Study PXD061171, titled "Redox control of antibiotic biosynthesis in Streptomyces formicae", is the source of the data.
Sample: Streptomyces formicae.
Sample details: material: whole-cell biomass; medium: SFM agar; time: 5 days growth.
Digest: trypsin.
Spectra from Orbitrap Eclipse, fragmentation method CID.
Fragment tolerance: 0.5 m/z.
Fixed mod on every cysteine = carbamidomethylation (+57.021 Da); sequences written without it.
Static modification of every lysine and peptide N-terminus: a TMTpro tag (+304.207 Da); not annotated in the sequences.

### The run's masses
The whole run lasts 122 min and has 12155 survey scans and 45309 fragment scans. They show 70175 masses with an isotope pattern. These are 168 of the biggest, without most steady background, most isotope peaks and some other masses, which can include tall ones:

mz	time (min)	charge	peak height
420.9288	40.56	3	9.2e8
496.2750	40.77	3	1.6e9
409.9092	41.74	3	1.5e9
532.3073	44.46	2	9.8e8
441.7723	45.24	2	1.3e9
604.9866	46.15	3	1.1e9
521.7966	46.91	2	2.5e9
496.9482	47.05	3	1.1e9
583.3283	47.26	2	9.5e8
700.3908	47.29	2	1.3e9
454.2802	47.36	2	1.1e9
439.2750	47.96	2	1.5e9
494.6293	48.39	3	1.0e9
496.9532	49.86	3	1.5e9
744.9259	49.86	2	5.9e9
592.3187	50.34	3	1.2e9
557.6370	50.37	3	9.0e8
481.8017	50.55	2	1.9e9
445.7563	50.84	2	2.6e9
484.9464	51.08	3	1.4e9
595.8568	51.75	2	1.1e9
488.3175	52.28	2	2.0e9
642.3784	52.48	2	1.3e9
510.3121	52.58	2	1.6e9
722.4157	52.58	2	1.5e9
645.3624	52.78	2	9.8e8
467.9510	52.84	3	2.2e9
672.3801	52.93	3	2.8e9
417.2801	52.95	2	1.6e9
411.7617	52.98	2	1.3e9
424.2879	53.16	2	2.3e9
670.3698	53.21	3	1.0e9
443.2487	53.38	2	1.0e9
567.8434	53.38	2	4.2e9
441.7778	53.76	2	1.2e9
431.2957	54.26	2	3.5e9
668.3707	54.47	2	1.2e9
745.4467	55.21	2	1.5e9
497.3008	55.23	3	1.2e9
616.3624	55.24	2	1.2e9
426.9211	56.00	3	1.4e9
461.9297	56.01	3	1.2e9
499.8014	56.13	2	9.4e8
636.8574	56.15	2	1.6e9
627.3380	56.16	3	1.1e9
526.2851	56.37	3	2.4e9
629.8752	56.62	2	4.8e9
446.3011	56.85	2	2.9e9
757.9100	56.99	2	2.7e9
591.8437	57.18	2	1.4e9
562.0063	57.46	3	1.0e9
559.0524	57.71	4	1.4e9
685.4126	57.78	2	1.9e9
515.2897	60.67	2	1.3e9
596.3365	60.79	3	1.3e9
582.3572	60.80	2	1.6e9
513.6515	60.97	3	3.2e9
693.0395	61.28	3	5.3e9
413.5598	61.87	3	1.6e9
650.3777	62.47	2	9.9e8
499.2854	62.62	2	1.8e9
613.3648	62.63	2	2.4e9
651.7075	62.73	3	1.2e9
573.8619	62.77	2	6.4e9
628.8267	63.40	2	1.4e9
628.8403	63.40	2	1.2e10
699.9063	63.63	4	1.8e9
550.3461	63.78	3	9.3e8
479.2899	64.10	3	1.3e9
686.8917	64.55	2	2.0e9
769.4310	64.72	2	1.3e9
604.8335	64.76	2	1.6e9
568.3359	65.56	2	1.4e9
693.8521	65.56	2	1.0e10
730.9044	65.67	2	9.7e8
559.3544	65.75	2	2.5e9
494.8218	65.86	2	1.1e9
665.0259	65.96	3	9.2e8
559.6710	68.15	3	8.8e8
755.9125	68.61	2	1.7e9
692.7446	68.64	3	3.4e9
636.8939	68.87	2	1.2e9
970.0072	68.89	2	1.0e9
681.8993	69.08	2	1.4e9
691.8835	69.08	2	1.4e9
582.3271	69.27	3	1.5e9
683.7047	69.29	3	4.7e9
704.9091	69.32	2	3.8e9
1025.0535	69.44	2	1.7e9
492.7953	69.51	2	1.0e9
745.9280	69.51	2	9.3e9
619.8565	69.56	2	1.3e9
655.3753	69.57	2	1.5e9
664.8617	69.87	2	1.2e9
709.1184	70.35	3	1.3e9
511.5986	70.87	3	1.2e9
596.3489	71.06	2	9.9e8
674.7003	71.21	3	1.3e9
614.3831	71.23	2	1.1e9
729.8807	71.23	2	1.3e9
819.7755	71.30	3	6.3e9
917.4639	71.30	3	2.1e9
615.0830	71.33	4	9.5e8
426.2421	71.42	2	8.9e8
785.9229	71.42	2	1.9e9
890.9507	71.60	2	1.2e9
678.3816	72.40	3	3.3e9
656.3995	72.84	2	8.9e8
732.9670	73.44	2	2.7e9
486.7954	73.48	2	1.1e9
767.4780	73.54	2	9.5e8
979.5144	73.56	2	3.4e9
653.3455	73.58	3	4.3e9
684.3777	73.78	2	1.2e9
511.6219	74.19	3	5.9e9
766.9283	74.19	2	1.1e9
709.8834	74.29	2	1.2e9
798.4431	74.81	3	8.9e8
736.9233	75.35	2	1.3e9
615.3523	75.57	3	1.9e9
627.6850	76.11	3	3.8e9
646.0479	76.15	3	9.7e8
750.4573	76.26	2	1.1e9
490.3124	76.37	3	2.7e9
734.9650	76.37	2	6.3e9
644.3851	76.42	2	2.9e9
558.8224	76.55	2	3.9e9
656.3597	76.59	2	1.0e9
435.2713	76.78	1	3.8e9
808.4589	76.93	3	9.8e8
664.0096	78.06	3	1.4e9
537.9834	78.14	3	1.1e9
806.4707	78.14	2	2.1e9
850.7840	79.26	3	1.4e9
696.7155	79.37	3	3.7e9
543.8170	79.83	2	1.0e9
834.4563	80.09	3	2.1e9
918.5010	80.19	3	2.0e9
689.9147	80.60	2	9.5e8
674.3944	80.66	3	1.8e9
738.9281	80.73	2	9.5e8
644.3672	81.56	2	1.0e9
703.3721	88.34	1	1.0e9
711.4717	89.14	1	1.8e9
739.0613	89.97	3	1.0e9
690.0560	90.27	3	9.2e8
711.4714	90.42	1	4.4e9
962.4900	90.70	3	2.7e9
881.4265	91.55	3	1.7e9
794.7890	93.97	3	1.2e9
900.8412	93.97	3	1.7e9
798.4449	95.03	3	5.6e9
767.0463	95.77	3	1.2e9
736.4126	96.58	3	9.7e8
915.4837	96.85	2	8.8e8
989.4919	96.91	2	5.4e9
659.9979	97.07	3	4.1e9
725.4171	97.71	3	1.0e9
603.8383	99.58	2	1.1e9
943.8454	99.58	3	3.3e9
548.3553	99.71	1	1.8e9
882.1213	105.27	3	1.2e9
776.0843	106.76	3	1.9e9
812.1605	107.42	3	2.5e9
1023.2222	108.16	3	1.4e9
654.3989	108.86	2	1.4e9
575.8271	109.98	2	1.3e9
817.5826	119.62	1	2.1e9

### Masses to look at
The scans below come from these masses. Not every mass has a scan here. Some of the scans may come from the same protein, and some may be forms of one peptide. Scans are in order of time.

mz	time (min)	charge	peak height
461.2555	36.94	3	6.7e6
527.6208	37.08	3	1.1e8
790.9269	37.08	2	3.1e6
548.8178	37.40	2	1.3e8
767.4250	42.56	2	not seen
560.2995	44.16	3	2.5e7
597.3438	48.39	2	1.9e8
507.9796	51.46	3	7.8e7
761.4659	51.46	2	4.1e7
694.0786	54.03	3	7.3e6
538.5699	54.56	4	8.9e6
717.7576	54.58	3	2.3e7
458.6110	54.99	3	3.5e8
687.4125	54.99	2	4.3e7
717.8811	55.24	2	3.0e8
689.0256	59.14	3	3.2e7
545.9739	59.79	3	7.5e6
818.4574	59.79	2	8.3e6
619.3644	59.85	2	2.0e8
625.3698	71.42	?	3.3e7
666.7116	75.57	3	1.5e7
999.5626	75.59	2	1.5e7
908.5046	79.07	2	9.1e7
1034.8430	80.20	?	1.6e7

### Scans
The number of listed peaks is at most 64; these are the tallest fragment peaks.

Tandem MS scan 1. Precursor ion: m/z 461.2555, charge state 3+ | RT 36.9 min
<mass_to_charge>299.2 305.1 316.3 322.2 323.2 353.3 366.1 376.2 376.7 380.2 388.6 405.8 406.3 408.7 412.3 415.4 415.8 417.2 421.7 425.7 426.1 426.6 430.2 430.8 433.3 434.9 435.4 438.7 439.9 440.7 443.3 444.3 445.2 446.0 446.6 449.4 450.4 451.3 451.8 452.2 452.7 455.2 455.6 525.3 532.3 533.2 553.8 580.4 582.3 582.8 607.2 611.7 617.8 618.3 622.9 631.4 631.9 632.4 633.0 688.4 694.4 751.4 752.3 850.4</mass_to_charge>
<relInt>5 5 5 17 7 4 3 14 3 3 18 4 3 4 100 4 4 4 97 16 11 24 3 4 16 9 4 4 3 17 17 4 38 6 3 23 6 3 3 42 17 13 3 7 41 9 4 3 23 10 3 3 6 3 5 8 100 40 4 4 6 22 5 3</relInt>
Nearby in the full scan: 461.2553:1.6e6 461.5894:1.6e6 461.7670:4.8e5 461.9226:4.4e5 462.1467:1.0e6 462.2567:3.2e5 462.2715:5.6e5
Fragment ions: 607.2 y(6), 694.4 y(7), 751.4 y(8), 376.2 y(8)²⁺, 850.4 y(9), 425.7 y(9)²⁺, 433.3 b(2), 532.3 b(3), 631.4 b(4), 688.4 b(5), 582.3 b(10)²⁺, 631.9 b(11)²⁺, 421.7 b(11)³⁺, 388.6 b(6)²⁺ or b(10)³⁺, 533.2 b(3) 13C, 752.3 y(8) 13C
Sequence: GAVVGSHHGGVT
Assignment confidence: 0.99
Also possible: nothing close
From: Putative secreted protein (KY5_0310c, A0A291Q1F6)

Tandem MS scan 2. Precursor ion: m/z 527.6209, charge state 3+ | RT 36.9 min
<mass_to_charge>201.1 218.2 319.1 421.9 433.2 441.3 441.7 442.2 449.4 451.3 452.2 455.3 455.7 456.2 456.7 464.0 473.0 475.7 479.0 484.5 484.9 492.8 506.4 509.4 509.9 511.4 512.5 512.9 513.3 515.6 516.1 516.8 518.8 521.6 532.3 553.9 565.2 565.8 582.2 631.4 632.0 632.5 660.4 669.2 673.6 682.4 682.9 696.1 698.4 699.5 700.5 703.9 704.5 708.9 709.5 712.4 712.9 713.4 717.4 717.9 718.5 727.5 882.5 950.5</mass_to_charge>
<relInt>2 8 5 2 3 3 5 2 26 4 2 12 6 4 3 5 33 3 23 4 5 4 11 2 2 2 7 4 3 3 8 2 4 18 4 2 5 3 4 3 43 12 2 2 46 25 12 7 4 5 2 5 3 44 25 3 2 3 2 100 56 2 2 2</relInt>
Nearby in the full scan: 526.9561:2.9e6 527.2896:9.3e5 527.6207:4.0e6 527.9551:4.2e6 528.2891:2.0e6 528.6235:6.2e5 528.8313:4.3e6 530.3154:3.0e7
Relative to scan 1, this peptide measures about 199.10 Da heavier. Shared peaks include that scan's b(2), b(4) and b(11)²⁺. Shifted by that mass, divided by the ion's charge: scan 1's y(8) to 950.5 (y(10) here), y(8)²⁺ to 475.7 (y(10)²⁺ here).
Fragment ions: 218.2 y(2), 319.1 y(3), 669.2 y(7), 950.5 y(10), 475.7 y(10)²⁺, 433.2 b(2), 631.4 b(4), 553.9 b(9)²⁺, 632.0 b(11)²⁺, 682.4 b(12)²⁺, 455.3 b(12)³⁺, 717.9 b(13)²⁺, 479.0 b(13)³⁺, 673.6 b(12)-H2O²⁺, 449.4 b(12)-H2O³⁺, 708.9 b(13)-H2O²⁺, 521.6 parent-H2O³⁺
Sequence: GAVVGSHHGGVTAQ
Assignment confidence: 0.99
Also possible: nothing close
From: Putative secreted protein (KY5_0310c, A0A291Q1F6)

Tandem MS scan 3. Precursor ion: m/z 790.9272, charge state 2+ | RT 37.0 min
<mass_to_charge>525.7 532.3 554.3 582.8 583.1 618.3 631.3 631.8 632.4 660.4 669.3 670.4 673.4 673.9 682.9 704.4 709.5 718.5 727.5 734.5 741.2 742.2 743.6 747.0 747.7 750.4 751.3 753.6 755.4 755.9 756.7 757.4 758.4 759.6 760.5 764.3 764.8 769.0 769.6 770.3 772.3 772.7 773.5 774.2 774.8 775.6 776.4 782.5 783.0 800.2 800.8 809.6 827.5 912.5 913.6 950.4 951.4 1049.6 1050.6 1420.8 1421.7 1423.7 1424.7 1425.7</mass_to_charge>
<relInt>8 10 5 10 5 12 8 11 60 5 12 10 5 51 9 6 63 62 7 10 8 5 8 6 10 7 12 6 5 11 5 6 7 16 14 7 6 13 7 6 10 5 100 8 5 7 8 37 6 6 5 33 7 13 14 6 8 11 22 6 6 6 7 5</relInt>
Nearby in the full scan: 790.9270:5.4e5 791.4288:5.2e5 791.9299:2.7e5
The same neutral mass as scan 2, at another charge and at about the same time. Recurring here: that scan's b(4), y(7) and y(10).
Fragment ions: 669.3 y(7), 950.4 y(10), 631.3 b(4), 775.6 b(6), 912.5 b(7), 757.4 b(6)-H2O, 660.4 a(5), 525.7 y(11)²⁺ or b(8)²⁺, 532.3 y(6) or b(3), 1049.6 b(8) or y(11)
Sequence: GAVVGSHHGGVTAQ
Assignment confidence: 0.55
Also possible: none of these - 0.45
From: Putative secreted protein (KY5_0310c, A0A291Q1F6), if the peptide is right

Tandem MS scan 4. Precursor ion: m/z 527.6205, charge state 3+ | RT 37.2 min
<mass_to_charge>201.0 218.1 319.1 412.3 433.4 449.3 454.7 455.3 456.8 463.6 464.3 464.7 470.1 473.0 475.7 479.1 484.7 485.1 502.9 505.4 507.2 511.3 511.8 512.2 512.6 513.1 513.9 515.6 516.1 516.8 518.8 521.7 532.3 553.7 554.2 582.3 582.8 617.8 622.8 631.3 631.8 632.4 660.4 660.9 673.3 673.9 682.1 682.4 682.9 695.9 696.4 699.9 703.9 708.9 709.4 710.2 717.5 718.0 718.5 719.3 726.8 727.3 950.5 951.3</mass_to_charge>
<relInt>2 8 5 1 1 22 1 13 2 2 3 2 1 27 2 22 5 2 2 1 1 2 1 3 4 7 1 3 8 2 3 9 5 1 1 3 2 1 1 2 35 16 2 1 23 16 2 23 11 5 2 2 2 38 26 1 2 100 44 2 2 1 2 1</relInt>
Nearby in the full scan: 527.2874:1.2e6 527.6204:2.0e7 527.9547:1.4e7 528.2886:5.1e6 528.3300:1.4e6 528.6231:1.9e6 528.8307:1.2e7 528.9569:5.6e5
The same precursor as scan 2 and at about the same time. Recurring here: that scan's b(12)²⁺, b(12)³⁺, b(13)²⁺, b(13)³⁺, y(2), y(3), y(10) and y(10)²⁺.
Fragment ions: 218.1 y(2), 319.1 y(3), 950.5 y(10), 475.7 y(10)²⁺, 456.8 b(7)²⁺, 582.3 b(10)²⁺, 631.8 b(11)²⁺, 682.4 b(12)²⁺, 455.3 b(12)³⁺, 718.0 b(13)²⁺, 479.1 b(13)³⁺, 673.3 b(12)-H2O²⁺, 708.9 b(13)-H2O²⁺, 521.7 parent-H2O³⁺, 951.3 y(10) 13C
Sequence: GAVVGSHHGGVTAQ
Assignment confidence: 0.99
Also possible: nothing close
From: Putative secreted protein (KY5_0310c, A0A291Q1F6)

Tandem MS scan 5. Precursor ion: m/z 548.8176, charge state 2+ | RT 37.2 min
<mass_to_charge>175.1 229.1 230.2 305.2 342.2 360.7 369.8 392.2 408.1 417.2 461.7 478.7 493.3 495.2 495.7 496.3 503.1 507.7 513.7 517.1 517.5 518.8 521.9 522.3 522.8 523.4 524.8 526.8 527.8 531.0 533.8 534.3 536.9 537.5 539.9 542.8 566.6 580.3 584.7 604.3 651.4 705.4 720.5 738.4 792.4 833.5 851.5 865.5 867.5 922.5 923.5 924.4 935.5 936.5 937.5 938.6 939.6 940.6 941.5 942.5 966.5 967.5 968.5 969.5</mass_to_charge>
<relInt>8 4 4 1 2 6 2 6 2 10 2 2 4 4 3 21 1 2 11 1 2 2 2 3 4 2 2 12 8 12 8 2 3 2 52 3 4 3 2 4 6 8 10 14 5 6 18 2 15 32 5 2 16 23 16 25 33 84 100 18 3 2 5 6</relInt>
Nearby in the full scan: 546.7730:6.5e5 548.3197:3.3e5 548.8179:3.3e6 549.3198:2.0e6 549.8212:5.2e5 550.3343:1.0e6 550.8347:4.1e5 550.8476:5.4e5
Fragment ions: 175.1 y(1), 604.3 y(6), 705.4 y(7), 392.2 b(1), 493.3 b(2), 580.3 b(3), 651.4 b(4), 738.4 b(5), 851.5 b(6), 922.5 b(7), 229.1 y(2)-NH3, 720.5 b(5)-H2O, 833.5 b(6)-H2O, 539.9 parent-H2O²⁺, 923.5 b(7) 13C
Sequence: STSASLAR
Assignment confidence: 0.99
Also possible: nothing close
From: GH18 domain-containing protein (KY5_6635, A0A291QJM9)

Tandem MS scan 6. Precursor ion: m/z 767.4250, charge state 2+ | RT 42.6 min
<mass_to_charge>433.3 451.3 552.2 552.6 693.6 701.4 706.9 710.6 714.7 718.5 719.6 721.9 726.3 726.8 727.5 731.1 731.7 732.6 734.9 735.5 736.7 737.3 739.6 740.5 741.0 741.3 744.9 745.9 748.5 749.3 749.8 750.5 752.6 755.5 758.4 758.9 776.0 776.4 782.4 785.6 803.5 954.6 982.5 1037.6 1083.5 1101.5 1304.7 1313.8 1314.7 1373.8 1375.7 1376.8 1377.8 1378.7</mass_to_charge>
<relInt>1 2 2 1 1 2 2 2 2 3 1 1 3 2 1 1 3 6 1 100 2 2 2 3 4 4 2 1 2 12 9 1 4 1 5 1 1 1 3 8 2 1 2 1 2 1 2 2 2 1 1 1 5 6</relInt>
Fragment ions: 752.6 y(4), 782.4 b(4), 982.5 b(6), 735.5 y(4)-NH3, 758.4 parent-H2O²⁺
Sequence: QM(ox)SDTVTK
Assignment confidence: 0.99
Also possible: nothing close
From: GH18 domain-containing protein (KY5_6635, A0A291QJM9)

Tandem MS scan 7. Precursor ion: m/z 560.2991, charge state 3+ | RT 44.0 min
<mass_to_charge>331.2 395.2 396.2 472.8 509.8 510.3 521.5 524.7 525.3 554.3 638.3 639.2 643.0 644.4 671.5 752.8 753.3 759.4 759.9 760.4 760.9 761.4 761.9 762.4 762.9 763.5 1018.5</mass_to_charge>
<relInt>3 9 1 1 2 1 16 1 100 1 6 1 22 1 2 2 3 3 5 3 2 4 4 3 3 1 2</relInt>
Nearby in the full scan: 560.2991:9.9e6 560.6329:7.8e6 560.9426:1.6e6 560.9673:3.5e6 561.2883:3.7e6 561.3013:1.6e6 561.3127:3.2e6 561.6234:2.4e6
Fragment ions: 395.2 y(3), 510.3 y(4), 638.3 y(5), 753.3 y(6), 1018.5 y(9), 331.2 b(3)²⁺, 521.5 b(7)²⁺, 643.0 b(9)²⁺, 671.5 b(10)²⁺, 752.8 b(11)²⁺, 396.2 y(3) 13C, 639.2 y(5) 13C
Sequence: LSRPPADQDGYR
Assignment confidence: 0.99
Also possible: nothing close
From: Putative secreted protein (KY5_0310c, A0A291Q1F6)

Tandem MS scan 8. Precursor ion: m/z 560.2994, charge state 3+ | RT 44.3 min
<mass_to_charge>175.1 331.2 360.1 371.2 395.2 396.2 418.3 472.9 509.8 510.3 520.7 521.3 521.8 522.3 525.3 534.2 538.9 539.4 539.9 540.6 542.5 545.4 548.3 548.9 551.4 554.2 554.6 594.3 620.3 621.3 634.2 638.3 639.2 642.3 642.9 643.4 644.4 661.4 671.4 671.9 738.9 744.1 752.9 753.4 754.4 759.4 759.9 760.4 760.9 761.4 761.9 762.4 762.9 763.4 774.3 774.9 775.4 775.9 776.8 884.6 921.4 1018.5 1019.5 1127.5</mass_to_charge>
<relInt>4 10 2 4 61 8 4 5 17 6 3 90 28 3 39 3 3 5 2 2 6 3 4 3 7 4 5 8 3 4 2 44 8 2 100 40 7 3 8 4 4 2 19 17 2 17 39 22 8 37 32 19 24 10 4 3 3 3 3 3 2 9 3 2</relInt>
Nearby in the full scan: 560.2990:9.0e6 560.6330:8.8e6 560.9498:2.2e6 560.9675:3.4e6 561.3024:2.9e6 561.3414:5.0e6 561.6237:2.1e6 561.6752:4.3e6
The same precursor as scan 7 and at about the same time. Shared peaks include that scan's b(7)²⁺, b(9)²⁺, b(10)²⁺, b(11)²⁺, y(3), y(4), y(5) and y(9).
Fragment ions: 175.1 y(1), 395.2 y(3), 510.3 y(4), 638.3 y(5), 921.4 y(8), 1018.5 y(9), 509.8 y(9)²⁺, 418.3 b(1), 661.4 b(3), 331.2 b(3)²⁺, 521.3 b(7)²⁺, 642.9 b(9)²⁺, 671.4 b(10)²⁺, 752.9 b(11)²⁺, 620.3 y(5)-H2O, 621.3 y(5)-NH3, 396.2 y(3) 13C, 639.2 y(5) 13C, 1019.5 y(9) 13C
Sequence: LSRPPADQDGYR
Assignment confidence: 0.99
Also possible: nothing close
From: Putative secreted protein (KY5_0310c, A0A291Q1F6)

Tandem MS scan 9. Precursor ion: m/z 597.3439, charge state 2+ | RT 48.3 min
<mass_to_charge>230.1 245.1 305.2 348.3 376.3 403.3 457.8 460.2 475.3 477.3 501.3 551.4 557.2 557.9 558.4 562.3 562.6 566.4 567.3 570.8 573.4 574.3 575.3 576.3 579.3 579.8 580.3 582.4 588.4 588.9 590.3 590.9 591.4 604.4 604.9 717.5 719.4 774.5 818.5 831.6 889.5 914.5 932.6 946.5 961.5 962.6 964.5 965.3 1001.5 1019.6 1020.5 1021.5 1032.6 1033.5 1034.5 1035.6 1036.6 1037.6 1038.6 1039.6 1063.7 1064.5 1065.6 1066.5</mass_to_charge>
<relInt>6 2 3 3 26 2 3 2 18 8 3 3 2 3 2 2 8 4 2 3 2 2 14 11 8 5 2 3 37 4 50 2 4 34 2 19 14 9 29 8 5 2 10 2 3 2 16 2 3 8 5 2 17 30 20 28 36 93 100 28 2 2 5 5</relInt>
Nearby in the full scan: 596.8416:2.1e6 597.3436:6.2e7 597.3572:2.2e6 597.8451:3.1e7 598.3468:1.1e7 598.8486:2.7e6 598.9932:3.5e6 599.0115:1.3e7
Fragment ions: 477.3 y(5), 590.3 y(6), 719.4 y(7), 818.5 y(8), 376.3 b(1), 475.3 b(2), 604.4 b(3), 717.5 b(4), 774.5 b(5), 831.6 b(6), 932.6 b(7), 1019.6 b(8), 245.1 y(2)-NH3, 573.4 y(6)-NH3, 914.5 b(7)-H2O, 1001.5 b(8)-H2O, 348.3 a(1), 588.4 parent-H2O²⁺, 1020.5 b(8) 13C
Sequence: AVEIGGTSR
Assignment confidence: 0.99
Also possible: nothing close
From: GH18 domain-containing protein (KY5_6635, A0A291QJM9)

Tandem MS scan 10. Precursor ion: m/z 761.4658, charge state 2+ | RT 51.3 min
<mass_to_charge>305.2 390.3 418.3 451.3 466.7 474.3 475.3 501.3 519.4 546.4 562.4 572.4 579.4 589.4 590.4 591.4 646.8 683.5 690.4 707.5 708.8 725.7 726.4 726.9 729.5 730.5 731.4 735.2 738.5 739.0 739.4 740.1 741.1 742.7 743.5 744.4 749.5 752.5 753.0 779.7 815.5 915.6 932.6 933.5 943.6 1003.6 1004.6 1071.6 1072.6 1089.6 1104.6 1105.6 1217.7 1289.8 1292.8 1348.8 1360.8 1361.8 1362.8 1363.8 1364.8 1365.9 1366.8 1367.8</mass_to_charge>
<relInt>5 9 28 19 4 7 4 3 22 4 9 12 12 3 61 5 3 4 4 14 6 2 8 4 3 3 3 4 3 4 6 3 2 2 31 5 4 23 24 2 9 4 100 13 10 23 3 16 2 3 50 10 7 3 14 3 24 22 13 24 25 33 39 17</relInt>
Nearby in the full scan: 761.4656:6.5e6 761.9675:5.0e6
Fragment ions: 451.3 y(1), 579.4 y(2), 707.5 y(3), 932.6 y(5), 466.7 y(5)²⁺, 1003.6 y(6), 1104.6 y(7), 418.3 b(1), 519.4 b(2), 590.4 b(3), 815.5 b(5), 943.6 b(6), 1071.6 b(7), 690.4 y(3)-NH3, 501.3 b(2)-H2O, 572.4 b(3)-H2O, 390.3 a(1), 562.4 a(3), 752.5 parent-H2O²⁺, 591.4 b(3) 13C, 933.5 y(5) 13C, 1004.6 y(6) 13C, 1072.6 b(7) 13C, 1105.6 y(7) 13C
Sequence: LTAPQQQK
Assignment confidence: 0.99
Also possible: nothing close
From: Putative secreted protein (KY5_0310c, A0A291Q1F6)

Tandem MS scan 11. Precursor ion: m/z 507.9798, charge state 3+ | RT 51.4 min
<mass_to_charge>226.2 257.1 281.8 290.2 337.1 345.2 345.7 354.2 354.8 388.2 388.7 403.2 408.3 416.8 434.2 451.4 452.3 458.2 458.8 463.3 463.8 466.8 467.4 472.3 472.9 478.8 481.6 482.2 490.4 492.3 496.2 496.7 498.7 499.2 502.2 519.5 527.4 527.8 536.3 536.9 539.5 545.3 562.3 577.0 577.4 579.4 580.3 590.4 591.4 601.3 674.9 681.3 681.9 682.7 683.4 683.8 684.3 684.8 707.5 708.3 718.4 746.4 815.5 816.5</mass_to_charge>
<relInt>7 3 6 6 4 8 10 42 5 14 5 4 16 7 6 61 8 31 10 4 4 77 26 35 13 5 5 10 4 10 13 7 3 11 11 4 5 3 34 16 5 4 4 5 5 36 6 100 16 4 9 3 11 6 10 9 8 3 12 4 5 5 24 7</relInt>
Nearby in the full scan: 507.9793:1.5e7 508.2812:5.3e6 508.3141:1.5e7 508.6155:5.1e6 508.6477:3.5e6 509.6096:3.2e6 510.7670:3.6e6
Same neutral mass as scan 10, at another charge and at about the same time. Recurring here: that scan's b(2), b(3), b(5), y(1), y(2), y(3) and y(5)²⁺.
Fragment ions: 451.4 y(1), 579.4 y(2), 707.5 y(3), 354.2 y(3)²⁺, 466.8 y(5)²⁺, 519.5 b(2), 590.4 b(3), 815.5 b(5), 408.3 b(5)²⁺, 472.3 b(6)²⁺, 536.3 b(7)²⁺, 452.3 y(1) 13C, 580.3 y(2) 13C, 591.4 b(3) 13C, 708.3 y(3) 13C, 816.5 b(5) 13C
Sequence: LTAPQQQK
Assignment confidence: 0.99
Also possible: nothing close
From: Putative secreted protein (KY5_0310c, A0A291Q1F6)

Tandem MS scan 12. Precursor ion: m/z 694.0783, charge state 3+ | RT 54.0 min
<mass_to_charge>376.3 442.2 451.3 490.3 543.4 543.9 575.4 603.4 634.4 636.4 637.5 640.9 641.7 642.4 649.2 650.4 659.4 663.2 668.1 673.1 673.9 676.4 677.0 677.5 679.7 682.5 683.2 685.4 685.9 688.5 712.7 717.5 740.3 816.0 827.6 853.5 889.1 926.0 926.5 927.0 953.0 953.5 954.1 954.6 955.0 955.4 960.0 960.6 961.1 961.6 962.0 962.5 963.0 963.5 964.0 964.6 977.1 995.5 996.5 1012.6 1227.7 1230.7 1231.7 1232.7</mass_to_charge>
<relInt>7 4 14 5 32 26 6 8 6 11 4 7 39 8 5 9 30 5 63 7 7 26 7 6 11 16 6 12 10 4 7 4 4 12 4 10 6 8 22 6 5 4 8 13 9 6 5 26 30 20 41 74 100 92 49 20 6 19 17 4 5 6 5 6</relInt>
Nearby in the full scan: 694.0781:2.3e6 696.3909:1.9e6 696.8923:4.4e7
Fragment ions: 451.3 y(1), 543.4 y(4)²⁺, 682.5 y(6)²⁺, 376.3 b(1), 490.3 b(2), 603.4 b(3), 717.5 b(4), 995.5 b(6), 575.4 a(3)
Sequence: ANINYDTTKK
Assignment confidence: 0.90
Also possible: nothing close
From: GH18 domain-containing protein (KY5_6635, A0A291QJM9)

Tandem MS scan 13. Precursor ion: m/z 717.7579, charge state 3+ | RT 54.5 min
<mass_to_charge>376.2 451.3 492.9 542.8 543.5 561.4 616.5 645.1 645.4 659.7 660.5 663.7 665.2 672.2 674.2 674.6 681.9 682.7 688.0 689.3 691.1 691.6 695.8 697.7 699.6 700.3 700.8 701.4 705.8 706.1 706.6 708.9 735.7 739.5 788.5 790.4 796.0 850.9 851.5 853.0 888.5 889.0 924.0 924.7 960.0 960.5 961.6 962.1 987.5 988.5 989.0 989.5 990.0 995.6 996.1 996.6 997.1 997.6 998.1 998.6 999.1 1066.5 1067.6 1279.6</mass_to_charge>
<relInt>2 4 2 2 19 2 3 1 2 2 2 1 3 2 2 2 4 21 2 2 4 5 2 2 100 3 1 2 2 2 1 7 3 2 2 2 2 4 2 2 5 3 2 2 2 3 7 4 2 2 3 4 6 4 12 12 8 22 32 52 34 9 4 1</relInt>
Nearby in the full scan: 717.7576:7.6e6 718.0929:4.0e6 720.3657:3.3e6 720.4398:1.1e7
Compared with scan 12, this peptide measures about 71.04 Da heavier. The peaks in common include scan 12's b(1), y(1) and y(6)²⁺. Moved by the same mass: scan 12's b(2) to 561.4 (b(3) here), b(4) to 788.5 (b(5) here), b(6) to 1066.5 (b(7) here).
Fragment ions: 451.3 y(1), 682.7 y(6)²⁺, 853.0 y(9)²⁺, 888.5 y(10)²⁺, 376.2 b(1), 561.4 b(3), 788.5 b(5), 1066.5 b(7), 850.9 b(10)²⁺, 543.5 y(4)²⁺ or b(3)-H2O
Sequence: AANINYDTTKK
Assignment confidence: 0.90
Also possible: nothing close
From: GH18 domain-containing protein (KY5_6635, A0A291QJM9)

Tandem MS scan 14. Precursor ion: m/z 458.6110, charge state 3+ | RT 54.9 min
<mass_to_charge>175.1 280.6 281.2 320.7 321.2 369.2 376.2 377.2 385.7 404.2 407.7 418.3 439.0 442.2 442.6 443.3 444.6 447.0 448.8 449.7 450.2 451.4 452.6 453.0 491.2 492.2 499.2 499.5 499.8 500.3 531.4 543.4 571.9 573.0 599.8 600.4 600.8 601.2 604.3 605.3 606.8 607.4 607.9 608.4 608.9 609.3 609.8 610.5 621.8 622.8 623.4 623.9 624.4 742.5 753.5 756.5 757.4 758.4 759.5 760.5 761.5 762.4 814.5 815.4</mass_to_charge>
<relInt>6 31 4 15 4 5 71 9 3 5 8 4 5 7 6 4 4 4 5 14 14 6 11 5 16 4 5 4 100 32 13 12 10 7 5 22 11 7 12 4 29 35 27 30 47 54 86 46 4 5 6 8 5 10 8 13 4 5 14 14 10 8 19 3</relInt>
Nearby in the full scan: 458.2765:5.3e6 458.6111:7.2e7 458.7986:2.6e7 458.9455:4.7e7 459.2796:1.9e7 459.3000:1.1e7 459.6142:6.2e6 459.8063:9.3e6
Fragment ions: 175.1 y(1), 376.2 y(4), 491.2 y(5), 604.3 y(6), 814.5 y(8), 407.7 y(8)²⁺, 404.2 b(1), 280.6 b(2)²⁺, 499.8 b(6)²⁺, 571.9 b(8)²⁺, 600.4 b(9)²⁺, 543.4 b(2)-NH3, 753.5 b(4)-NH3, 742.5 a(4), 452.6 parent-H2O³⁺, 377.2 y(4) 13C, 492.2 y(5) 13C, 605.3 y(6) 13C, 815.4 y(8) 13C
Sequence: VRPLLDGSGR
Assignment confidence: 0.99
Also possible: nothing close
From: Putative secreted protein (KY5_0310c, A0A291Q1F6)

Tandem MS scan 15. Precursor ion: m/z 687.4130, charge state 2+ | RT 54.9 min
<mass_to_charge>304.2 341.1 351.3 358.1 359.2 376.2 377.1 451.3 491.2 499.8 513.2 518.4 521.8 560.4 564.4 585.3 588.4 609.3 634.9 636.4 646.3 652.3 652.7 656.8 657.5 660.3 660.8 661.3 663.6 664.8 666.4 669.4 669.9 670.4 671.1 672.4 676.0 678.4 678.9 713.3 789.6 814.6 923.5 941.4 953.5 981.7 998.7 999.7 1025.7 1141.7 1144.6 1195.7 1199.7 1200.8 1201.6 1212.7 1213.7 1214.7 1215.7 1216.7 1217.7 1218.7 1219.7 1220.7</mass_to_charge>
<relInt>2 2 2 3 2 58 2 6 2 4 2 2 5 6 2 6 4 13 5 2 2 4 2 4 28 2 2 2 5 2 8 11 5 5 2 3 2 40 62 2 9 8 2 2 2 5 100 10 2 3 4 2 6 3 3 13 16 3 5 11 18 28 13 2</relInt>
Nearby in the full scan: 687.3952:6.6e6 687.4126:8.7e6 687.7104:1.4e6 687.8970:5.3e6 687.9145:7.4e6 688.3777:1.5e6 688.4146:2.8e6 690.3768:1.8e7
Fragment ions: 376.2 y(4), 814.6 y(8), 560.4 b(2), 657.5 b(3), 998.7 b(6), 1199.7 b(9), 358.1 y(4)-H2O, 981.7 b(6)-NH3, 678.4 parent-H2O²⁺, 377.1 y(4) 13C, 999.7 b(6) 13C, 1200.8 b(9) 13C
Sequence: VRPLLDGSGR
Assignment confidence: 0.95
Also possible: nothing close
From: Putative secreted protein (KY5_0310c, A0A291Q1F6)

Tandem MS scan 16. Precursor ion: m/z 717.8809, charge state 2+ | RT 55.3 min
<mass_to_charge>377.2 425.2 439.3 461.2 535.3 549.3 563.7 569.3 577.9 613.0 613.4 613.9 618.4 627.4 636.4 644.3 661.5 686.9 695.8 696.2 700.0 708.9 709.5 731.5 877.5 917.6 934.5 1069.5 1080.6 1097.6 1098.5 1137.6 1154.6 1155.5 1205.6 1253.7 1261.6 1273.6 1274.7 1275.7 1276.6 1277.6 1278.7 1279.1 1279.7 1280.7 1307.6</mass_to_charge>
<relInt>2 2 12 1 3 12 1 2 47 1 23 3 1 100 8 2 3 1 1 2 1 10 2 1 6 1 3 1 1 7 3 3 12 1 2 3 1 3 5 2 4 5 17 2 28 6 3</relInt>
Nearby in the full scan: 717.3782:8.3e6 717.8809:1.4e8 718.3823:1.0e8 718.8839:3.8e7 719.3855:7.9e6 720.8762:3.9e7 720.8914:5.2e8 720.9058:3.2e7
Fragment ions: 661.5 b(3), 877.5 b(5), 439.3 b(5)²⁺, 934.5 b(6), 1097.6 b(7), 549.3 b(7)²⁺, 1154.6 b(8), 577.9 b(8)²⁺, 1253.7 b(9), 627.4 b(9)²⁺, 731.5 b(4)-NH3, 1137.6 b(8)-NH3, 708.9 parent-H2O²⁺, 1098.5 b(7) 13C, 1155.5 b(8) 13C
Sequence: RTVSEGYGVY
Assignment confidence: 0.99
Also possible: nothing close
From: GH18 domain-containing protein (KY5_6635, A0A291QJM9)

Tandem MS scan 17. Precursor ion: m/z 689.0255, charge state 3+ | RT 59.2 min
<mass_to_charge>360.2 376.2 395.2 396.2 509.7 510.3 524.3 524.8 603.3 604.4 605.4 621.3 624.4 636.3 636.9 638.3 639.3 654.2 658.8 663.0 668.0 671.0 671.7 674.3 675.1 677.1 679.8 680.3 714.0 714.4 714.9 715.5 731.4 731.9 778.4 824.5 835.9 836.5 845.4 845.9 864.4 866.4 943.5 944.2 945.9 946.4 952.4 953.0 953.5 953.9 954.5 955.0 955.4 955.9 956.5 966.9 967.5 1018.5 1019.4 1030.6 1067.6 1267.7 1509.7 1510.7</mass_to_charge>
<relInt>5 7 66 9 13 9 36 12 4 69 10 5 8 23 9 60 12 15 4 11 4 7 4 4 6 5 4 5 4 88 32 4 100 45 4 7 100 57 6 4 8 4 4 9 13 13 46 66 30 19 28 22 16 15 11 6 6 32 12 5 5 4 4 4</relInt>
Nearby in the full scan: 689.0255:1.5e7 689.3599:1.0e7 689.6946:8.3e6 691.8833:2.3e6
Compared with scan 8, the neutral mass is about 386.18 Da heavier. Shared peaks include that scan's y(3), y(4), y(5), y(9) and y(9)²⁺. Moved by the same mass, divided by the ion's charge: scan 8's b(3)²⁺ to 524.3 (b(7)²⁺ here), b(7)²⁺ to 714.4 (b(11)²⁺ here), b(9)²⁺ to 835.9 (b(13)²⁺ here), b(10)²⁺ to 864.4 (b(14)²⁺ here), b(11)²⁺ to 946.4 (b(15)²⁺ here).
Fragment ions: 395.2 y(3), 510.3 y(4), 638.3 y(5), 824.5 y(7), 1018.5 y(9), 509.7 y(9)²⁺, 731.4 y(13)²⁺, 845.4 y(15)²⁺, 376.2 b(1), 604.4 b(3), 524.3 b(7)²⁺, 714.4 b(11)²⁺, 778.4 b(12)²⁺, 835.9 b(13)²⁺, 864.4 b(14)²⁺, 946.4 b(15)²⁺, 1030.6 b(7)-NH3, 396.2 y(3) 13C, 605.4 b(3) 13C, 639.3 y(5) 13C, 1019.4 y(9) 13C
Sequence: ALDSLSRPPADQDGYR
Assignment confidence: 0.99
Also possible: nothing close
From: Putative secreted protein (KY5_0310c, A0A291Q1F6)

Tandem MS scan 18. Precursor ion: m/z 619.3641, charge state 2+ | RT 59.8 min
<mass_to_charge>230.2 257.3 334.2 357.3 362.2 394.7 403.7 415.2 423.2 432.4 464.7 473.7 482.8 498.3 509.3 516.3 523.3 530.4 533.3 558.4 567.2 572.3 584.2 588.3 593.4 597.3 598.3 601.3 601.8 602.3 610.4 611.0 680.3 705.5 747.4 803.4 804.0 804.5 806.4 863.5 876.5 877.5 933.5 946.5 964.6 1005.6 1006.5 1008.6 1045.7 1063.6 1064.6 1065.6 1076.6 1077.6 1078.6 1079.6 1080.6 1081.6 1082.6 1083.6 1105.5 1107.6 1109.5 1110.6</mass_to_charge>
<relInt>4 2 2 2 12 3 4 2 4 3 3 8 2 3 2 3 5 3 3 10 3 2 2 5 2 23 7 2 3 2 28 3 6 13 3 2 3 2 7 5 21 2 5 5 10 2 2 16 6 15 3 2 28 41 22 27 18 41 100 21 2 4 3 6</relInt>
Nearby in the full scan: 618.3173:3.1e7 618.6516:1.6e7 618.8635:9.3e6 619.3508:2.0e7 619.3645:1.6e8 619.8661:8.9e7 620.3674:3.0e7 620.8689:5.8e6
Fragment ions: 533.3 y(5), 680.3 y(6), 876.5 y(8), 362.2 b(1), 558.4 b(3), 705.5 b(4), 806.4 b(5), 863.5 b(6), 964.6 b(7), 1063.6 b(8), 357.3 y(3)-H2O, 516.3 y(5)-NH3, 946.5 b(7)-H2O, 1045.7 b(8)-H2O, 334.2 a(1), 530.4 a(3), 610.4 parent-H2O²⁺, 877.5 y(8) 13C, 1064.6 b(8) 13C
Sequence: GPVFTGTVR
Assignment confidence: 0.99
Also possible: nothing close
From: Putative secreted protein (KY5_0310c, A0A291Q1F6)

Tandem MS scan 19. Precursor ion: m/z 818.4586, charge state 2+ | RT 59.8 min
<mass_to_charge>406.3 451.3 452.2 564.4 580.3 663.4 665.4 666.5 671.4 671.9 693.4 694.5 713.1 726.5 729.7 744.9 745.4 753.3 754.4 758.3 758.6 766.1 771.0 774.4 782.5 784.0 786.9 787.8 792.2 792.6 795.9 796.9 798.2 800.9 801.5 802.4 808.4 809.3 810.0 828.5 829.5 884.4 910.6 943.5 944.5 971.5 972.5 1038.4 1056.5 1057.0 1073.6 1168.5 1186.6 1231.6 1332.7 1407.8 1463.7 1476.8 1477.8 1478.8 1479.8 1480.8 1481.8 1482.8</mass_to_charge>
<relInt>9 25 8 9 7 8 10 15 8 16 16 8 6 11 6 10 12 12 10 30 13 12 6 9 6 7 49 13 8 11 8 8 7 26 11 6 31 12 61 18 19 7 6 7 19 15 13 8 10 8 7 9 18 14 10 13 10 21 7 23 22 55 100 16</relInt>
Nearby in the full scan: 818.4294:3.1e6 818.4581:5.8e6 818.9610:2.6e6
Fragment ions: 451.3 y(1), 564.4 y(2), 665.4 y(3), 828.5 y(4), 580.3 y(7)²⁺, 406.3 b(1), 693.4 b(4), 808.4 b(5), 971.5 b(6), 452.2 y(1) 13C, 694.5 b(4) 13C, 809.3 b(5) 13C
Sequence: TATDDYTLK
Assignment confidence: 0.99
Also possible: nothing close
From: Putative secreted protein (KY5_0310c, A0A291Q1F6)

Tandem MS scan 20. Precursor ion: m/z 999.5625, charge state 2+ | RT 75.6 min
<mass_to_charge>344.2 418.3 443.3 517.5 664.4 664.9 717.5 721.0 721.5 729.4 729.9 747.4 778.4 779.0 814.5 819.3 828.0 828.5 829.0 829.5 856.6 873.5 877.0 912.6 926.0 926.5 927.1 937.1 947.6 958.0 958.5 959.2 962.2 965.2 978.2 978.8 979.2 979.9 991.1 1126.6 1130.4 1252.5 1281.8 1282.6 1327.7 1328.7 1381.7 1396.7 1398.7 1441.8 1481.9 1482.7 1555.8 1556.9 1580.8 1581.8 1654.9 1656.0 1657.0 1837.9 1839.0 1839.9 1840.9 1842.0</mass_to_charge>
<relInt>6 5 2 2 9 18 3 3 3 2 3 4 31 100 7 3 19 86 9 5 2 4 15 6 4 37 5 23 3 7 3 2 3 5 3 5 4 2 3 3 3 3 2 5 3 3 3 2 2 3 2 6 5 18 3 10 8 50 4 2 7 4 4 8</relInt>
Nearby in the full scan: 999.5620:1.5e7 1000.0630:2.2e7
Fragment ions: 344.2 y(3), 443.3 y(4), 1281.8 y(12), 1481.9 y(14), 1580.8 y(15), 418.3 b(1), 517.5 b(2), 717.5 b(4), 873.5 b(5), 1327.7 b(10), 664.4 b(10)²⁺, 1555.8 b(12), 778.4 b(12)²⁺, 1654.9 b(13), 828.5 b(13)²⁺, 877.0 b(14)²⁺, 926.5 b(15)²⁺, 856.6 b(5)-NH3
Sequence: LVTVRPGGQDIDVPVE
Assignment confidence: 0.99
Also possible: nothing close
From: Putative secreted protein (KY5_0310c, A0A291Q1F6)

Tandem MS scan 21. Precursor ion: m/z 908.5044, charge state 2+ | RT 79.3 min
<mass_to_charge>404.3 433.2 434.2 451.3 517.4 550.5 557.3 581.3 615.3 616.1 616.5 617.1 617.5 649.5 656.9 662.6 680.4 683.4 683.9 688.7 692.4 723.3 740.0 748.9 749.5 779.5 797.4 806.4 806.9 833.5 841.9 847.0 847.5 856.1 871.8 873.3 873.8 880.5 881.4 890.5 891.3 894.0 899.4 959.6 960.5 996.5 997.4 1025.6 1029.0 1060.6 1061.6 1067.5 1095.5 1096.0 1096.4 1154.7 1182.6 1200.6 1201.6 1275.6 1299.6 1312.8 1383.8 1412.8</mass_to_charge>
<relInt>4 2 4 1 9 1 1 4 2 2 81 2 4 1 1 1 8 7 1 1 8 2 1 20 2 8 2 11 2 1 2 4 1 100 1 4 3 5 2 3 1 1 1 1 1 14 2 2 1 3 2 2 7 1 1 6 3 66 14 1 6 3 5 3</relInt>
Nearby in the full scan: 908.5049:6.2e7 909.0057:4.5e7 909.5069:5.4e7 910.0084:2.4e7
Fragment ions: 433.2 y(4), 1200.6 y(12), 1299.6 y(13), 1412.8 y(14), 404.3 b(1), 517.4 b(2), 616.5 b(3), 1025.6 b(7), 1154.7 b(8), 1312.8 b(10), 1383.8 b(11), 1182.6 y(12)-H2O, 1201.6 y(12) 13C
Sequence: VIVPPNTEGTALDVS
Assignment confidence: 0.99
Also possible: nothing close
From: Putative secreted protein (KY5_0310c, A0A291Q1F6)

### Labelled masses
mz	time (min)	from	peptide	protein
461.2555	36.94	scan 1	GAVVGSHHGGVT	Putative secreted protein (A0A291Q1F6)
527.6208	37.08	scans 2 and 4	GAVVGSHHGGVTAQ	Putative secreted protein (A0A291Q1F6)
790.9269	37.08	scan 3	GAVVGSHHGGVTAQ (uncertain)	Putative secreted protein (A0A291Q1F6), if the peptide is right
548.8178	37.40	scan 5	STSASLAR	GH18 domain-containing protein (A0A291QJM9)
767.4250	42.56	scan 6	QM(ox)SDTVTK	GH18 domain-containing protein (A0A291QJM9)
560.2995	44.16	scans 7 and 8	LSRPPADQDGYR	Putative secreted protein (A0A291Q1F6)
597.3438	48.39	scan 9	AVEIGGTSR	GH18 domain-containing protein (A0A291QJM9)
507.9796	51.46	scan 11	LTAPQQQK	Putative secreted protein (A0A291Q1F6)
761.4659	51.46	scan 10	LTAPQQQK	Putative secreted protein (A0A291Q1F6)
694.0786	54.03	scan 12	ANINYDTTKK	GH18 domain-containing protein (A0A291QJM9)
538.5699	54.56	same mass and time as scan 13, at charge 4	AANINYDTTKK	GH18 domain-containing protein (A0A291QJM9)
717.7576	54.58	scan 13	AANINYDTTKK	GH18 domain-containing protein (A0A291QJM9)
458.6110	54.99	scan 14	VRPLLDGSGR	Putative secreted protein (A0A291Q1F6)
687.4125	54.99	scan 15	VRPLLDGSGR	Putative secreted protein (A0A291Q1F6)
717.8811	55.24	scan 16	RTVSEGYGVY	GH18 domain-containing protein (A0A291QJM9)
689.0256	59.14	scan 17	ALDSLSRPPADQDGYR	Putative secreted protein (A0A291Q1F6)
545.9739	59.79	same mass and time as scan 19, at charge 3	TATDDYTLK	Putative secreted protein (A0A291Q1F6)
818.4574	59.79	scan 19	TATDDYTLK	Putative secreted protein (A0A291Q1F6)
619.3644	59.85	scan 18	GPVFTGTVR	Putative secreted protein (A0A291Q1F6)
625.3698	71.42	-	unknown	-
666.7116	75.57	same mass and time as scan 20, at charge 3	LVTVRPGGQDIDVPVE	Putative secreted protein (A0A291Q1F6)
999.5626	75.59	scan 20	LVTVRPGGQDIDVPVE	Putative secreted protein (A0A291Q1F6)
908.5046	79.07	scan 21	VIVPPNTEGTALDVS	Putative secreted protein (A0A291Q1F6)
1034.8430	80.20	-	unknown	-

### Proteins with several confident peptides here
- Scans 1, 2, 4, 7, 8, 10, 11, 14, 15, 17, 18, 19, 20 and 21: 10 peptides of Putative secreted protein (KY5_0310c, A0A291Q1F6). These scans cover residues 163-171, 326-341, 449-456, 476-485, 590-604, 739-754, 776-789 and 919-927 of its 930 residues. Scan 3 may belong here too.
- Scans 5, 6, 9, 12, 13 and 16: 6 peptides of GH18 domain-containing protein (KY5_6635, A0A291QJM9). These scans cover residues 81-91, 150-157 and 251-277 of its 307 residues.